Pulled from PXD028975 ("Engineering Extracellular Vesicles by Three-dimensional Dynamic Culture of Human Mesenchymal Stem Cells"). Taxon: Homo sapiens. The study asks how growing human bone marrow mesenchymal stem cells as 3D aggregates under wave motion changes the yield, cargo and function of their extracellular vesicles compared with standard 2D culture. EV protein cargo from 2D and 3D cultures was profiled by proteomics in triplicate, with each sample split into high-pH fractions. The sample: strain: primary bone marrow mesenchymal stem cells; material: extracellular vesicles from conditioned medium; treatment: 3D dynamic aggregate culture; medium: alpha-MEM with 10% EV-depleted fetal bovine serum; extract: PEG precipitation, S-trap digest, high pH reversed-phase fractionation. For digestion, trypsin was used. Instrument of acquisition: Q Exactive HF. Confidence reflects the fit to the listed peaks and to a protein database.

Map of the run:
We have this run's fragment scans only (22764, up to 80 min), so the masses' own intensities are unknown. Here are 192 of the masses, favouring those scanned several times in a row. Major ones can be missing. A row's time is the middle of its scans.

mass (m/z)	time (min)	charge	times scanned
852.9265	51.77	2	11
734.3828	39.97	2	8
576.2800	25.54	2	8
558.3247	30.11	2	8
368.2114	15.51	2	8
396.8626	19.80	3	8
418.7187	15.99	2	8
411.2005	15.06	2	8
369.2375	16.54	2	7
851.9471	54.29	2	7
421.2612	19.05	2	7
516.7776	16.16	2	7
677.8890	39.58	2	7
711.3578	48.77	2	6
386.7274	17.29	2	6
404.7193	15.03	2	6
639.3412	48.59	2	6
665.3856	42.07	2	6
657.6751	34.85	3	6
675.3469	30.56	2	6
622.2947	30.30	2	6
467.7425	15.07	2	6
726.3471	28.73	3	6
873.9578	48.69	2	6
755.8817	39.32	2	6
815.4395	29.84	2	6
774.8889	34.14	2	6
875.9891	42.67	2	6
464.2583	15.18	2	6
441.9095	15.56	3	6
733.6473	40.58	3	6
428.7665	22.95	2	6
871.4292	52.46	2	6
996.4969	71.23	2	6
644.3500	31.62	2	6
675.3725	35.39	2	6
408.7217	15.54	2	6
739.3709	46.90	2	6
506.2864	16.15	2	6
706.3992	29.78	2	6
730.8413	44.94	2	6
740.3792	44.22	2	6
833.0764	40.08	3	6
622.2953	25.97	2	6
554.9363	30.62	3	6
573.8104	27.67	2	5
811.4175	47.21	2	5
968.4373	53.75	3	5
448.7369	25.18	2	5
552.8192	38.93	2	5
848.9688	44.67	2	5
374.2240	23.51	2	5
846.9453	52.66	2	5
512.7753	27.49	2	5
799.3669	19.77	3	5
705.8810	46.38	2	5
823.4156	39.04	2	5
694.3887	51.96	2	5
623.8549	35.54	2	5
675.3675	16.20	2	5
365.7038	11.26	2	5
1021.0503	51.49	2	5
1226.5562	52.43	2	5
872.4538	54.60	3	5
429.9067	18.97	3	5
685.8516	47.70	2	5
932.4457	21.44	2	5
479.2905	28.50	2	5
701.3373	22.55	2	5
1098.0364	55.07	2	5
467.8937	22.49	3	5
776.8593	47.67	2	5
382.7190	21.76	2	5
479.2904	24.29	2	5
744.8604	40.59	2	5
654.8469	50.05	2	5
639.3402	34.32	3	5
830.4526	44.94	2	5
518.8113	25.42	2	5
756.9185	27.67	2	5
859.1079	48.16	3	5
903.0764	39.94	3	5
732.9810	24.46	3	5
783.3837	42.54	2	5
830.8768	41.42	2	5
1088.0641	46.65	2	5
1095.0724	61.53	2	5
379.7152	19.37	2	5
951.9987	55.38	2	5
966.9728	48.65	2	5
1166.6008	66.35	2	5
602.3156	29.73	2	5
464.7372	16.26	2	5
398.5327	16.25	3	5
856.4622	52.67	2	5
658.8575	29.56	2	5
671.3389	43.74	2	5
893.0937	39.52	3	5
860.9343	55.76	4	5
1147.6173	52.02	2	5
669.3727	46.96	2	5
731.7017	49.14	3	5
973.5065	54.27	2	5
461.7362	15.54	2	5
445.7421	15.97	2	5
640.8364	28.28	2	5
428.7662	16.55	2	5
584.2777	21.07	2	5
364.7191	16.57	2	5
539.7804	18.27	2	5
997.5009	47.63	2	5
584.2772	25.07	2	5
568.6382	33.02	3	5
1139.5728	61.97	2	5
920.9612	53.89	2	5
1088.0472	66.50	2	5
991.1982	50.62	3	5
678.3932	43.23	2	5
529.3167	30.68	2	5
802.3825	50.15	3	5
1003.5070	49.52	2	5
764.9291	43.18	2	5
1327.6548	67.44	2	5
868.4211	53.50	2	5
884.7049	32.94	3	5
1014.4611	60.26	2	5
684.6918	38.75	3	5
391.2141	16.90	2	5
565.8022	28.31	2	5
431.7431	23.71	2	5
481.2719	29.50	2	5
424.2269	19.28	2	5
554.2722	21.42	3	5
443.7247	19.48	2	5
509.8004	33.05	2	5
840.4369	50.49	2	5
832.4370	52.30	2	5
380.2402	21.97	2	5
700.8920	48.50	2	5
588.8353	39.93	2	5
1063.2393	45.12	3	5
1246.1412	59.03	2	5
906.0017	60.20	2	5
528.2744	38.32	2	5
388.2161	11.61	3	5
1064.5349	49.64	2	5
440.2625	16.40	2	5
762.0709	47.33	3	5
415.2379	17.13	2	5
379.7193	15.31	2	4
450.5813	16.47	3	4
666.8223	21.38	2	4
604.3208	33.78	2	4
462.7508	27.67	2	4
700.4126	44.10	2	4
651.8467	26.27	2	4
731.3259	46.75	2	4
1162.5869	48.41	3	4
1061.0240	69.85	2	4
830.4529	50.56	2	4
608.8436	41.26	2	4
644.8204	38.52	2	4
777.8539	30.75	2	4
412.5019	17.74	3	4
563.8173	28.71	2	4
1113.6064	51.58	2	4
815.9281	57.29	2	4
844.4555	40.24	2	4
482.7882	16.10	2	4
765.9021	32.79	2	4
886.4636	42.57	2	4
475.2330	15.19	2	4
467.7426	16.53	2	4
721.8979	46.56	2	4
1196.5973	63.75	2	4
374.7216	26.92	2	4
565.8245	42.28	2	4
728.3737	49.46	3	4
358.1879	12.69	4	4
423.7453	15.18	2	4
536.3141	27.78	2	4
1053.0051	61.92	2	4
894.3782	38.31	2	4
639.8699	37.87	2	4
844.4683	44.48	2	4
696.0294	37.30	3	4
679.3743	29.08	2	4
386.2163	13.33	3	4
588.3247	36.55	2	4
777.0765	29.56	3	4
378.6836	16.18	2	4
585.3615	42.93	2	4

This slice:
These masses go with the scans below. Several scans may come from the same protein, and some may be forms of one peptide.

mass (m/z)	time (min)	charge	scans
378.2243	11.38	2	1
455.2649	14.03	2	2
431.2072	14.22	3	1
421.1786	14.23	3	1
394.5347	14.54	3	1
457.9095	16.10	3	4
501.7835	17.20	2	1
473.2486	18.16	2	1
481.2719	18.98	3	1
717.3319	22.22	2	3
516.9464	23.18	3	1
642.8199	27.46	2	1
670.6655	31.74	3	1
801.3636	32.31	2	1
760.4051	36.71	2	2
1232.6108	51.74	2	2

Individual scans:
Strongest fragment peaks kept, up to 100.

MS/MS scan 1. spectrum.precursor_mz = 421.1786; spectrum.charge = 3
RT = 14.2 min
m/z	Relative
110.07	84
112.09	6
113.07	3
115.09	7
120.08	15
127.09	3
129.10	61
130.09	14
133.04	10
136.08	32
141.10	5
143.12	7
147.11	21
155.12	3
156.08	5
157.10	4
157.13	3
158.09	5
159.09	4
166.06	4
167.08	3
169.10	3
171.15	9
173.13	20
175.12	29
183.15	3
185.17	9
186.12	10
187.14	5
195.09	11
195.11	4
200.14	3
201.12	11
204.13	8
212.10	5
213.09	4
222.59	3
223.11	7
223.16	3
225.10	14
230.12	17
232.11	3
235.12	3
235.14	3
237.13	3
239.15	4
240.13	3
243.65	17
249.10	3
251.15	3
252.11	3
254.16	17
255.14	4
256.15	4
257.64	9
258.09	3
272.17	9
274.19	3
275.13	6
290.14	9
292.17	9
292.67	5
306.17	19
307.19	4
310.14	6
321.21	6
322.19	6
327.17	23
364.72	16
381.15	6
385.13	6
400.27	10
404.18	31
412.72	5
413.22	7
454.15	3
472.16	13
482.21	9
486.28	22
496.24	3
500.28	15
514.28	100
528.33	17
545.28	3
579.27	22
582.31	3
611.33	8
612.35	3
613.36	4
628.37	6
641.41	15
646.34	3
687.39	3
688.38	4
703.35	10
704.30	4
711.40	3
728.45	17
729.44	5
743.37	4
Best hit: SHC(cam)SPNPC(cam)FR (confident)
Protein: Thrombospondin-3 (THBS3, P49746)
Interpreted peaks: 110.07 H immonium, 112.09 R-NH3 immonium, 120.08 F immonium, 133.04 C(cam) immonium, 158.09 y1-NH3, 175.12 y1, 225.10 b2, 290.14 y4 2+, 322.19 y2, 385.13 b3, 454.15 b4-H2O, 472.16 b4, 482.21 y3, 579.27 y4

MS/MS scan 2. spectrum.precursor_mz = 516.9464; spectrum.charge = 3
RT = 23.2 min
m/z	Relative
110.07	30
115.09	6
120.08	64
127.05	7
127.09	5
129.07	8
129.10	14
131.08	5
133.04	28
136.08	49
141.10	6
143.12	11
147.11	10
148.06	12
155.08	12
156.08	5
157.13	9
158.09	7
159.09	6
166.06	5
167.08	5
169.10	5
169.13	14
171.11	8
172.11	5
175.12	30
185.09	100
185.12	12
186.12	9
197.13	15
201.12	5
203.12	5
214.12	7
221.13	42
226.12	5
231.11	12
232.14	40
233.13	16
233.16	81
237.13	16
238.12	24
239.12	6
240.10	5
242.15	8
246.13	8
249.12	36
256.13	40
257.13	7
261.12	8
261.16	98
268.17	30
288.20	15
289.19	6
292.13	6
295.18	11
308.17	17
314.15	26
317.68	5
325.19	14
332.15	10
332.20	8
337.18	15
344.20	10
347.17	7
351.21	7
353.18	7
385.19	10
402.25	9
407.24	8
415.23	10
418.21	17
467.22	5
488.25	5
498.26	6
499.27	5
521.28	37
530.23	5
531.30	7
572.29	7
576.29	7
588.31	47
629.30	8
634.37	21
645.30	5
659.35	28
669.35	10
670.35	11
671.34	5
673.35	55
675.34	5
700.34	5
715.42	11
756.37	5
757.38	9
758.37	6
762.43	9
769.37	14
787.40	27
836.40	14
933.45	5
Best hit: VHAVNLQQAGLADGR (confident)
Protein: Thrombospondin-3 (THBS3, P49746)
Interpreted peaks: 110.07 H immonium, 158.09 y1-NH3, 175.12 y1, 232.14 y2, 237.13 b2, 242.15 int. AGL, 308.17 b3, 317.68 b6 2+, 347.17 y3, 407.24 b4, 418.21 y4, 521.28 b5, 588.31 y6, 634.37 b6, 659.35 y7, 762.43 b7

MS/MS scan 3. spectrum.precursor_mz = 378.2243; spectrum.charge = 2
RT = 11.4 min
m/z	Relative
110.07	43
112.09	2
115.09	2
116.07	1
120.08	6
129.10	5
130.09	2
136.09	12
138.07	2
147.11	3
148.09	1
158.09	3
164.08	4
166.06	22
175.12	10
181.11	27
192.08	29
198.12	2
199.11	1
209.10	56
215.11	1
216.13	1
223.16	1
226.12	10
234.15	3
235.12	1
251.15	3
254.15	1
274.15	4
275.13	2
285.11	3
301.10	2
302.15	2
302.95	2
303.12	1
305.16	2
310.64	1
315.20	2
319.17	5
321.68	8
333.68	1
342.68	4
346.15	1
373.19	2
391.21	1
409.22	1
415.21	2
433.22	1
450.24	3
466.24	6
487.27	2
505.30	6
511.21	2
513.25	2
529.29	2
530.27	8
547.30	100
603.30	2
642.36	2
Best hit: IHASISK (confident)
Protein: Hemicentin-1 (HMCN1, Q96RW7)
Interpreted peaks: 110.07 H immonium, 129.10 y1-H2O, 130.09 y1-NH3, 147.11 y1, 216.13 y2-H2O, 223.16 a2, 234.15 y2, 251.15 b2, 321.68 y6 2+, 391.21 b4-H2O, 409.22 b4, 505.30 y5, 642.36 y6

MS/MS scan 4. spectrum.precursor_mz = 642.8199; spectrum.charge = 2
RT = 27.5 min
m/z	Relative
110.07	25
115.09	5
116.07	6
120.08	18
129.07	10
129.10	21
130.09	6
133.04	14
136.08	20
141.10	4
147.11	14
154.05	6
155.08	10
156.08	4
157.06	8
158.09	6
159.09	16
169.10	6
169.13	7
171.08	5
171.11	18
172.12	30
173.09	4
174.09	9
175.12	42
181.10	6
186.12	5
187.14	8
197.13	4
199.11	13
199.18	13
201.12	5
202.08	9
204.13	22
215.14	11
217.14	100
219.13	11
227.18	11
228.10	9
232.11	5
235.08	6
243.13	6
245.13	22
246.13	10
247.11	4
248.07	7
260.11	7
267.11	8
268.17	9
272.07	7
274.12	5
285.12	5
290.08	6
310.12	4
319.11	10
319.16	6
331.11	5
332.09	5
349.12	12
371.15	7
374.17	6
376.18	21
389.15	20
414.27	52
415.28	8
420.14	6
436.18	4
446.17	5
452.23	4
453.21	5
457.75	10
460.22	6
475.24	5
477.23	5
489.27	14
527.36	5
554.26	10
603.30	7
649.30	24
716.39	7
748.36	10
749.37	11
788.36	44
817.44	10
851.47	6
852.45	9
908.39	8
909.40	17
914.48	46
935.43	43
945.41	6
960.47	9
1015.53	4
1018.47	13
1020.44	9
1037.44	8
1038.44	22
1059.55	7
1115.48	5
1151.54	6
Best hit: GDPTPTIQWNR (probable)
Protein: Hemicentin-1 (HMCN1, Q96RW7)
Interpreted peaks: 158.09 y1-NH3, 159.09 W immonium, 175.12 y1, 457.75 y7 2+, 475.24 y3, 603.30 y4, 716.39 y5, 817.44 y6, 914.48 y7, 1015.53 y8

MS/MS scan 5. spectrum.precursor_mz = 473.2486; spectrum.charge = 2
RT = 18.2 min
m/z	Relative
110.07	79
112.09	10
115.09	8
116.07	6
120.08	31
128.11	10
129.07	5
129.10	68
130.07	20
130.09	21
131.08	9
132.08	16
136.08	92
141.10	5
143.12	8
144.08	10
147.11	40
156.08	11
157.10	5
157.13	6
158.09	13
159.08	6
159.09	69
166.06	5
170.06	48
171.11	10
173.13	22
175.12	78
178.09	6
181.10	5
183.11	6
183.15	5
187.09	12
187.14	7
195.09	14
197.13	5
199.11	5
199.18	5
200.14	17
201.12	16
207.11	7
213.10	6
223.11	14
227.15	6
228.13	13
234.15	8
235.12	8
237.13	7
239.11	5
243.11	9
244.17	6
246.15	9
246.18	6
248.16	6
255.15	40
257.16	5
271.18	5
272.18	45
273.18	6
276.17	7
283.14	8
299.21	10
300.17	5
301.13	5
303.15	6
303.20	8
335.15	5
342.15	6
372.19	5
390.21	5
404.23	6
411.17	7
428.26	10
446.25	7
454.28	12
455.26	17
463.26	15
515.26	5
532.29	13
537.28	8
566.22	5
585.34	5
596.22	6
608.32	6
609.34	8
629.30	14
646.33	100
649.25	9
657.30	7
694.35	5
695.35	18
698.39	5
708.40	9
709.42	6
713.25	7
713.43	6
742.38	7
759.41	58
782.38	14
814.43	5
Best hit: WLNQQTR (confident)
Protein: Hyaluronan synthase 2 (HAS2, Q92819) (or a close relative)
Interpreted peaks: 112.09 R-NH3 immonium, 158.09 y1-NH3, 159.09 W immonium, 175.12 y1, 272.18 a2, 276.17 y2, 300.17 b2, 404.23 y3, 515.26 y4-NH3, 629.30 y5-NH3, 646.33 y5, 742.38 y6-NH3, 759.41 y6
Further peaks fit a co-eluting peptide: YSSAFTNR (2+), giving 390.21 y3, 537.28 y4, 608.32 y5, 695.35 y6, 782.38 y7

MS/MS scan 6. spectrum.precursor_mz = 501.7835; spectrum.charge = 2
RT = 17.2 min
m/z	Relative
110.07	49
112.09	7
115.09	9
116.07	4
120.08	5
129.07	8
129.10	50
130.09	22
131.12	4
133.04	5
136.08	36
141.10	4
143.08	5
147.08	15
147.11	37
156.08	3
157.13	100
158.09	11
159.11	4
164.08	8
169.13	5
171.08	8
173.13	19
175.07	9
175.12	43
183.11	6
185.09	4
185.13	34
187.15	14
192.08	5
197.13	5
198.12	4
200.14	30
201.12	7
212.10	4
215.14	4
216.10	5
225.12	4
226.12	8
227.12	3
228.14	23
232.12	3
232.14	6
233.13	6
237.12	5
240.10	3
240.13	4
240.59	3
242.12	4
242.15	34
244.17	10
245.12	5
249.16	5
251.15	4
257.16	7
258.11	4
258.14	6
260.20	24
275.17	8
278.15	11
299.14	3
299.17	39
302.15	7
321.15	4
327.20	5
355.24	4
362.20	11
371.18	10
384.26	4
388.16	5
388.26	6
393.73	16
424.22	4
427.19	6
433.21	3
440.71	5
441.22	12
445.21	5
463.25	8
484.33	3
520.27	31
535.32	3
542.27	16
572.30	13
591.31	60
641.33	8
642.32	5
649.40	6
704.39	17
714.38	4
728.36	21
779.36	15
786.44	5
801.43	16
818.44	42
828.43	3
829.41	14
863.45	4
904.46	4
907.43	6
Best hit: AINIAGTSQK (confident)
Protein: Hemicentin-1 (HMCN1, Q96RW7)
Interpreted peaks: 129.10 y1-H2O, 130.09 y1-NH3, 147.11 y1, 157.13 a2, 185.13 b2, 242.15 int. IAG, 257.16 y2-H2O, 258.14 y2-NH3, 275.17 y2, 299.17 b3, 362.20 y3, 463.25 y4, 520.27 y5, 591.31 y6, 704.39 y7, 818.44 y8

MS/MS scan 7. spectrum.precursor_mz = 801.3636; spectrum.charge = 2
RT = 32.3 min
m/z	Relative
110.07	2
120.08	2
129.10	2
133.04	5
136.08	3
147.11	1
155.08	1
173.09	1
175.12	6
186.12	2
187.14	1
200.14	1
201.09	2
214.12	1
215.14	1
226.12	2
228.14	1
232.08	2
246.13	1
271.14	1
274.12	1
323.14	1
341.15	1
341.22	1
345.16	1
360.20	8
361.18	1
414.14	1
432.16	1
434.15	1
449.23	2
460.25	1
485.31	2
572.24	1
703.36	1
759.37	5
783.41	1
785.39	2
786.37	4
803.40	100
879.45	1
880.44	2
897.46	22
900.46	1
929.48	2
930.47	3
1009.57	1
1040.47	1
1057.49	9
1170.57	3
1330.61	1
Best hit: EAAC(cam)LC(cam)PPGWVGER (confident)
Protein: Neurogenic locus notch homolog protein 3 (NOTCH3, Q9UM47)
Interpreted peaks: 133.04 C(cam) immonium, 173.09 a2, 175.12 y1, 201.09 b2, 345.16 int. AC(cam)L, 361.18 y3, 414.14 b4-H2O, 432.16 b4, 434.15 int. C(cam)LC(cam), 449.23 y8 2+, 460.25 y4, 703.36 y6, 879.45 y8-H2O, 880.44 y8-NH3, 897.46 y8, 1040.47 y9-NH3, 1057.49 y9, 1170.57 y10, 1330.61 y11

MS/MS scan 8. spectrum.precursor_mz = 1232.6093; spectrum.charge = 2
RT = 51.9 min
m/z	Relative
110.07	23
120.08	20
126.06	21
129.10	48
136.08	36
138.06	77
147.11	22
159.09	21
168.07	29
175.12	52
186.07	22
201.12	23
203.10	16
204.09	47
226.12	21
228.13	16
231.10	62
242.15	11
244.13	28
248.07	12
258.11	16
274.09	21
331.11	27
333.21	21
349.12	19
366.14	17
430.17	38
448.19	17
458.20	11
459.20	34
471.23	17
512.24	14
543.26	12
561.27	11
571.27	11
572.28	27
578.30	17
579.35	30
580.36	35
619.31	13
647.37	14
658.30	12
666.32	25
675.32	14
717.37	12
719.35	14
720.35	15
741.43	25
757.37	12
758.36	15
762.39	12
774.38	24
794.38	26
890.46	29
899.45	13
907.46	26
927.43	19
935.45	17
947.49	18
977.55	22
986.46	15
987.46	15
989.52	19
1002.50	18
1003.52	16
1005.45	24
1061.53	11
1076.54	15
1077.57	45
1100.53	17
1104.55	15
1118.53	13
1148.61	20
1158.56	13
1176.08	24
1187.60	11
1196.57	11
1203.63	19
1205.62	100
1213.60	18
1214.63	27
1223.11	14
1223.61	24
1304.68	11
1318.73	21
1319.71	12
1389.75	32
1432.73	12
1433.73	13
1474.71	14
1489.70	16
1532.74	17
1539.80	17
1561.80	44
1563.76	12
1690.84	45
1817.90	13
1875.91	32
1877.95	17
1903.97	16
Best hit: SC(cam)TVLNVEGDALGAGLLQNYVDR (confident)
Protein: Neutral amino acid transporter B(0) (SLC1A5, Q15758)
Interpreted peaks: 136.08 Y immonium, 175.12 y1, 242.15 int. ALG, 248.07 b2, 331.11 b3-H2O, 349.12 b3, 430.17 b4-H2O, 448.19 b4, 543.26 b5-H2O, 561.27 b5, 658.30 b6-NH3, 666.32 y5, 675.32 b6, 757.37 b7-NH3, 774.38 b7, 794.38 y6, 907.46 y7, 1003.52 y8-NH3, 1077.57 y9, 1148.61 y10, 1187.60 y11-H2O, 1205.62 y11, 1223.61 p-H2O 2+, 1318.73 y12, 1389.75 y13, 1561.80 y15, 1690.84 y16, 1903.97 y18

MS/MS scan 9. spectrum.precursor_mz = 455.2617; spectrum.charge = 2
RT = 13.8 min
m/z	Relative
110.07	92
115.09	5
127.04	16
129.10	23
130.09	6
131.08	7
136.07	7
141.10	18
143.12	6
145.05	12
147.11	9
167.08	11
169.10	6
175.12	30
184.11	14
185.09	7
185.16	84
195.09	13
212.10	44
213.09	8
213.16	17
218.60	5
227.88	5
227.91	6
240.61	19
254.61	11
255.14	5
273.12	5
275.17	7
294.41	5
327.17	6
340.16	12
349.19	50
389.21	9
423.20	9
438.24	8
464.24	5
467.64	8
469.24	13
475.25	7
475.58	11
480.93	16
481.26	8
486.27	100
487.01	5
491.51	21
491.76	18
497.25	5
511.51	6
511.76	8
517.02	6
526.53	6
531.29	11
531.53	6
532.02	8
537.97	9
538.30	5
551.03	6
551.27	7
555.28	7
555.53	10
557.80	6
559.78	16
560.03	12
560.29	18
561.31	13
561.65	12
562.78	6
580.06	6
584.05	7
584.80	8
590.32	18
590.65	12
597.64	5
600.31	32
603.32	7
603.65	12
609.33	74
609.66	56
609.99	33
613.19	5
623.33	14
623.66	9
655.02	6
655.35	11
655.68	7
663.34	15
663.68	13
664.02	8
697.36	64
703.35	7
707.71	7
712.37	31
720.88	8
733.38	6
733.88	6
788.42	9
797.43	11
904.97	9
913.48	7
Best hit: LVPNPNQK (confident)
Protein: Thrombospondin-3 (THBS3, P49746)
Interpreted peaks: 129.10 y1-H2O, 130.09 y1-NH3, 147.11 y1, 185.16 a2, 213.16 b2, 275.17 y2, 340.16 int. PNQ, 349.19 y6 2+, 389.21 y3, 423.20 int. PNPN, 469.24 y4-NH3, 486.27 y4, 600.31 y5, 697.36 y6

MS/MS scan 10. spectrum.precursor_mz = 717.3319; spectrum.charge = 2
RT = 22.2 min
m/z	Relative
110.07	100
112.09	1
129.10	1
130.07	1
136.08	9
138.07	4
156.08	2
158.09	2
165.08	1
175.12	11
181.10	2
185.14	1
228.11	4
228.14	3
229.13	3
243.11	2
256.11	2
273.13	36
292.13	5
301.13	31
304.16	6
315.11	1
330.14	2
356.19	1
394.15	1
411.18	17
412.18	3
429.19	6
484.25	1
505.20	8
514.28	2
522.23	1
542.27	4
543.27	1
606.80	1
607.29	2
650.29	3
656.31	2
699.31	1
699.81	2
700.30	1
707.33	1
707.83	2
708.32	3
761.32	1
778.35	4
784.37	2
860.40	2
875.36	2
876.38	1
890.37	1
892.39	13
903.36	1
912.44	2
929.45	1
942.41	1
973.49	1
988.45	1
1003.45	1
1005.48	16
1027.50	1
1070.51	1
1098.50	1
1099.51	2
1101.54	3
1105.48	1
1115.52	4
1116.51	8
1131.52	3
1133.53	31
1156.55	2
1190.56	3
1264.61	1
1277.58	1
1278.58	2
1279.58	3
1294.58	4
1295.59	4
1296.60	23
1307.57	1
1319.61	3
Best hit: none found

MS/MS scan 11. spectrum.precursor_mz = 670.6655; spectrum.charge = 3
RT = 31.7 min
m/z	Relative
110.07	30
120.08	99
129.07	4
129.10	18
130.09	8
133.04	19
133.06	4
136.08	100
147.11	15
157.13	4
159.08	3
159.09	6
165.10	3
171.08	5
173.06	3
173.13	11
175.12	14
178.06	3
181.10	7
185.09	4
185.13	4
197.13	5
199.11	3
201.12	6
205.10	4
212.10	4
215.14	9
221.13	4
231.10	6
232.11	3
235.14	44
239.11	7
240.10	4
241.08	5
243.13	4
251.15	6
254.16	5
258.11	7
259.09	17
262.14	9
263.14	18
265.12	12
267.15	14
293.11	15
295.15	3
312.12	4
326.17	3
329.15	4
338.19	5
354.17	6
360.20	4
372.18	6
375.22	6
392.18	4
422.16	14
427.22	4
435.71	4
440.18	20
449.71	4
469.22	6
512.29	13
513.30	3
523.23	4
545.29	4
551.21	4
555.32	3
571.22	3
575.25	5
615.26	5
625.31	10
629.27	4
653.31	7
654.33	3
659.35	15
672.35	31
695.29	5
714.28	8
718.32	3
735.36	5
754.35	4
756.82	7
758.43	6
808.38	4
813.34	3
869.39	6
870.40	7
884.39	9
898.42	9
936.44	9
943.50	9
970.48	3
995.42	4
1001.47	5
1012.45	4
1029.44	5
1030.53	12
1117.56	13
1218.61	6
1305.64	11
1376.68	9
Best hit: VYEEIASTSSGQVFHLDK (confident)
Protein: Hemicentin-1 (HMCN1, Q96RW7)
Interpreted peaks: 110.07 H immonium, 120.08 F immonium, 129.10 y1-H2O, 130.09 y1-NH3, 136.08 Y immonium, 147.11 y1, 157.13 int. IA-CO, 159.08 int. AS, 185.13 int. IA, 215.14 int. EI-CO, 231.10 int. EE-CO, 235.14 a2, 241.08 int. EE-H2O, 243.13 int. EI, 251.15 int. HL, 259.09 int. EE, 262.14 y2, 263.14 b2, 265.12 int. YE-CO, 293.11 int. YE, 354.17 int. EEI-H2O, 372.18 int. EEI, 375.22 y3, 392.18 b3, 512.29 y4, 659.35 y5, 943.50 y8, 1030.53 y9, 1117.56 y10, 1218.61 y11, 1305.64 y12, 1376.68 y13

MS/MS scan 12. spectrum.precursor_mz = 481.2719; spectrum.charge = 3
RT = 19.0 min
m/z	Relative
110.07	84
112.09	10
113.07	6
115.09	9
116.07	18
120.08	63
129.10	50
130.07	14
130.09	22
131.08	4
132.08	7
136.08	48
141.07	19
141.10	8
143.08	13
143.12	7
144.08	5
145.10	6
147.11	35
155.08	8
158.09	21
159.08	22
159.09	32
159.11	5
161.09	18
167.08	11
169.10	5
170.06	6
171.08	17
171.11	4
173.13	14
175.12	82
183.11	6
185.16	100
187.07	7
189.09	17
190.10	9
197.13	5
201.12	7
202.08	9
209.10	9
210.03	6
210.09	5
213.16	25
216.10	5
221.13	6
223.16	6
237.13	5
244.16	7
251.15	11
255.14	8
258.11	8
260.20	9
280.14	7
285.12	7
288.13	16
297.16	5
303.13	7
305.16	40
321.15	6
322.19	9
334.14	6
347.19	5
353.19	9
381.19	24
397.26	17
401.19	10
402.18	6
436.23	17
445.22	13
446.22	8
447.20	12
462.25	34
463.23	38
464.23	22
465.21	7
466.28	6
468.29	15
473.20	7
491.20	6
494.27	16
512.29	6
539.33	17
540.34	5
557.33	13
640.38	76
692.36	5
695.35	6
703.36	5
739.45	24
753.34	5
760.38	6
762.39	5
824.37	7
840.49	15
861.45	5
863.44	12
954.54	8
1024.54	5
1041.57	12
Best hit: LVSTSNTVTAAHIK (confident)
Protein: Mineralization regulator ANKH (ANKH, Q9HCJ1)
Interpreted peaks: 110.07 H immonium, 129.10 y1-H2O, 130.09 y1-NH3, 147.11 y1, 185.16 a2, 213.16 b2, 260.20 y2, 285.12 int. TSN-H2O, 303.13 int. TSN, 322.19 int. AHI, 381.19 int. TAAH, 397.26 y3, 468.29 y4, 512.29 y10-H2O 2+, 539.33 y5, 640.38 y6, 703.36 b7, 739.45 y7, 840.49 y8, 954.54 y9, 1024.54 y10-NH3, 1041.57 y10

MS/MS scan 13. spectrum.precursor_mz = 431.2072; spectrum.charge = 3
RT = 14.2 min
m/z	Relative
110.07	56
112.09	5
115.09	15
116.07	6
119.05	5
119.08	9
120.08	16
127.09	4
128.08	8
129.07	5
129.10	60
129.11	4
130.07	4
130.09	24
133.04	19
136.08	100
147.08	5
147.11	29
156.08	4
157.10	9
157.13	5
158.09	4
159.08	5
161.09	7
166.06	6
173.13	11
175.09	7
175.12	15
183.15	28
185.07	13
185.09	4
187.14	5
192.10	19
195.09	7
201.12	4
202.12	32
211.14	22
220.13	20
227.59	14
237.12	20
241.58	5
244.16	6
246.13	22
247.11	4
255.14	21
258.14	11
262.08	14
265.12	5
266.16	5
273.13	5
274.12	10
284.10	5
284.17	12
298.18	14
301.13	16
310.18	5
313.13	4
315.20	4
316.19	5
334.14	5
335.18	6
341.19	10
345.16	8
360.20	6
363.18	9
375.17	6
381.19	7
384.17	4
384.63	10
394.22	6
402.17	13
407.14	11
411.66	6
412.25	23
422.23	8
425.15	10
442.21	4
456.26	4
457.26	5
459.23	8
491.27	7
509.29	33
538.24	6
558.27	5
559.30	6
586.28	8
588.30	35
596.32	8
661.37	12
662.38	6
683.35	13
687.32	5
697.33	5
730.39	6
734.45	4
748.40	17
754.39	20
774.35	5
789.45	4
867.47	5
Best hit: YTC(cam)LASSPAGHK (confident)
Protein: Hemicentin-1 (HMCN1, Q96RW7)
Interpreted peaks: 110.07 H immonium, 129.10 y1-H2O, 130.09 y1-NH3, 133.04 C(cam) immonium, 136.08 Y immonium, 147.11 y1, 237.12 a2, 247.11 b2-H2O, 255.14 y5 2+, 265.12 b2, 284.17 y2, 341.19 y3, 345.16 int. C(cam)LA, 363.18 int. PAGH, 375.17 int. TC(cam)L, 394.22 y4-H2O, 407.14 b3-H2O, 425.15 b3, 509.29 y5, 538.24 b4, 596.32 y6, 683.35 y7, 754.39 y8, 867.47 y9

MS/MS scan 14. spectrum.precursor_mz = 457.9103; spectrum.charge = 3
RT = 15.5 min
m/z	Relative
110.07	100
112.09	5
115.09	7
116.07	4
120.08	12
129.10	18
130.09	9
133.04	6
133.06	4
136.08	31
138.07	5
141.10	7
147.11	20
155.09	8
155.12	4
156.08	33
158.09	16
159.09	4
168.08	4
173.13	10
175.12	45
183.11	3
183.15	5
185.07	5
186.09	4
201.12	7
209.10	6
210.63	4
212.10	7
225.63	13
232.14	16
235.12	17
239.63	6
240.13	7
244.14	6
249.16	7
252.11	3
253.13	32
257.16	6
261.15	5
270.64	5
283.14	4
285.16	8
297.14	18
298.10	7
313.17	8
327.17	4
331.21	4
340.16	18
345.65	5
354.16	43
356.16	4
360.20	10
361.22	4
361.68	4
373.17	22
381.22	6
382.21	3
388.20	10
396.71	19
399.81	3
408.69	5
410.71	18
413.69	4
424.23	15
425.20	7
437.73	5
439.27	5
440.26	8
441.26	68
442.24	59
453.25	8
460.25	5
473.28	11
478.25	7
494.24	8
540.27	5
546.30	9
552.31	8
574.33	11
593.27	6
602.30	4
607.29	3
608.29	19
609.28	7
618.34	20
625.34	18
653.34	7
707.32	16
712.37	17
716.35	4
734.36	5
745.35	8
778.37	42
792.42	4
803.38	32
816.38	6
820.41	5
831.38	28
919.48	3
Best hit: SRPHDNIVISPH (confident)
Protein: Glia-derived nexin (SERPINE2, P07093)
Interpreted peaks: 110.07 H immonium, 112.09 R-NH3 immonium, 138.07 y1-H2O, 156.08 y1, 235.12 y2-H2O, 239.63 b4 2+, 244.14 b2, 253.13 y2, 297.14 b5 2+, 340.16 y3, 345.65 b6-NH3 2+, 354.16 b6 2+, 381.22 y7-H2O 2+, 410.71 b7 2+, 453.25 y4, 478.25 b4, 552.31 y5, 707.32 b6, 803.38 b7-NH3, 820.41 b7, 919.48 b8

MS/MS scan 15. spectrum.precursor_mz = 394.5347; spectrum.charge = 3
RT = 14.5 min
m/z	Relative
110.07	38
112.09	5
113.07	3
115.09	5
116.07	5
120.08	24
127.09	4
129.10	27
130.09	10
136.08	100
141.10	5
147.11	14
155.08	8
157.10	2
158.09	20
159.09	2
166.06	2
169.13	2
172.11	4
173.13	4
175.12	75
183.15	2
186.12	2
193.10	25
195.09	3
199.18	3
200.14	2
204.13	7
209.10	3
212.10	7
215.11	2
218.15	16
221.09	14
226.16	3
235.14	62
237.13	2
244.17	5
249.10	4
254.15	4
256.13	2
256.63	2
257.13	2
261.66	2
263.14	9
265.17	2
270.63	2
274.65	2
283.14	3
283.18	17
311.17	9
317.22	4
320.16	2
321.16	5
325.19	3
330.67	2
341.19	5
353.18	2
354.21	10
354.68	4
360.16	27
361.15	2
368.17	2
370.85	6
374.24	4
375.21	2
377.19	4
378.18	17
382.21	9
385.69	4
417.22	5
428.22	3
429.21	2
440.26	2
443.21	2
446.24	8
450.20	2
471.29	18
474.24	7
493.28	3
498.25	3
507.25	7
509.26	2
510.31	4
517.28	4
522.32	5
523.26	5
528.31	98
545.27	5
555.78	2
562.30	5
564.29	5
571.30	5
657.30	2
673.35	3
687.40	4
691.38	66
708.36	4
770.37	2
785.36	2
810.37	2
Best hit: APGTFHMVHGK (probable)
Protein: Netrin-4 (NTN4, Q9HB63)
Interpreted peaks: 110.07 H immonium, 120.08 F immonium, 129.10 y1-H2O, 130.09 y1-NH3, 141.10 a2, 147.11 y1, 186.12 y2-H2O, 204.13 y2, 341.19 y3, 354.68 y6 2+, 370.85 y10 3+, 428.22 y7 2+, 440.26 y4, 446.24 a5, 474.24 b5, 498.25 y9-H2O 2+, 507.25 y9 2+, 555.78 y10 2+, 571.30 y5, 708.36 y6

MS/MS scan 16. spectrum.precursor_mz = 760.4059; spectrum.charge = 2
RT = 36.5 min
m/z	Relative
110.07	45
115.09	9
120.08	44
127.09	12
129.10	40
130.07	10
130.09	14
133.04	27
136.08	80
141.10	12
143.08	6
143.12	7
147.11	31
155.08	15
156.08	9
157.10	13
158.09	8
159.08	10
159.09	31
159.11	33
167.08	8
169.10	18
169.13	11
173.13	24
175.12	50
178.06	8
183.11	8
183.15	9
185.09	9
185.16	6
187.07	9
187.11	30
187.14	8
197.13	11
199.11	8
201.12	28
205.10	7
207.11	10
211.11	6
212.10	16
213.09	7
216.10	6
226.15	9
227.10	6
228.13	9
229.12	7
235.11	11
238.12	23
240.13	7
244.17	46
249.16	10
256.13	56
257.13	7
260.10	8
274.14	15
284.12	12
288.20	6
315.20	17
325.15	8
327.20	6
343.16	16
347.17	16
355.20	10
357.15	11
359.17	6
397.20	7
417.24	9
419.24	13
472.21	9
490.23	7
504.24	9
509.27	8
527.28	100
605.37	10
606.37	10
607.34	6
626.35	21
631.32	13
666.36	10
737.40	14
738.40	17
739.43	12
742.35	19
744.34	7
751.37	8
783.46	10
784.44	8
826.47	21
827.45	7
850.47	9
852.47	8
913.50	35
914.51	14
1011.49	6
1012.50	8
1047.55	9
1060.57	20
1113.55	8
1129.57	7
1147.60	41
Best hit: VSSVSFSSIVPDAPK (confident)
Protein: Hemicentin-1 (HMCN1, Q96RW7)
Interpreted peaks: 120.08 F immonium, 129.10 y1-H2O, 130.09 y1-NH3, 147.11 y1, 159.11 a2, 169.10 b2-H2O, 187.11 b2, 226.15 y2-H2O, 244.17 y2, 256.13 b3-H2O, 274.14 b3, 315.20 y3, 355.20 b4-H2O, 509.27 y5-H2O, 527.28 y5, 626.35 y6, 739.43 y7, 826.47 y8, 913.50 y9, 1060.57 y10, 1147.60 y11

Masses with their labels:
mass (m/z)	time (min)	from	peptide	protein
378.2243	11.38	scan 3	IHASISK	HMCN1
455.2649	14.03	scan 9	LVPNPNQK	THBS3
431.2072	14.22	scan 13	YTC(cam)LASSPAGHK	HMCN1
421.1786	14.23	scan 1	SHC(cam)SPNPC(cam)FR	THBS3
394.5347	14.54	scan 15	APGTFHMVHGK	NTN4
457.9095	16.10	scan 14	SRPHDNIVISPH	SERPINE2
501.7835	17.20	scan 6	AINIAGTSQK	HMCN1
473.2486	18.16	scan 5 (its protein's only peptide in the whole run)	WLNQQTR	HAS2 (or a close relative) (rests on one peptide)
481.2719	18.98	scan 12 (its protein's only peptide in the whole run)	LVSTSNTVTAAHIK	ANKH (rests on one peptide)
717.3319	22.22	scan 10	unlabelled	-
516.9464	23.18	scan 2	VHAVNLQQAGLADGR	THBS3
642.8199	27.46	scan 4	GDPTPTIQWNR	HMCN1
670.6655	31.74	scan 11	VYEEIASTSSGQVFHLDK	HMCN1
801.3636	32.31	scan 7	EAAC(cam)LC(cam)PPGWVGER	NOTCH3
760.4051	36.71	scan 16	VSSVSFSSIVPDAPK	HMCN1
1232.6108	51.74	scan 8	SC(cam)TVLNVEGDALGAGLLQNYVDR	SLC1A5

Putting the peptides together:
- Scans 1, 2 and 9: 3 peptides of Thrombospondin-3 (THBS3, P49746). These scans cover residues 107-121, 276-285 and 681-688 of its 956 residues.
- Scans 3, 4, 6, 11, 13 and 16: 6 peptides of Hemicentin-1 (HMCN1, Q96RW7). These scans cover residues 185-202, 418-432, 1433-1442, 2548-2559, 4375-4385 and 5079-5085 of its 5635 residues.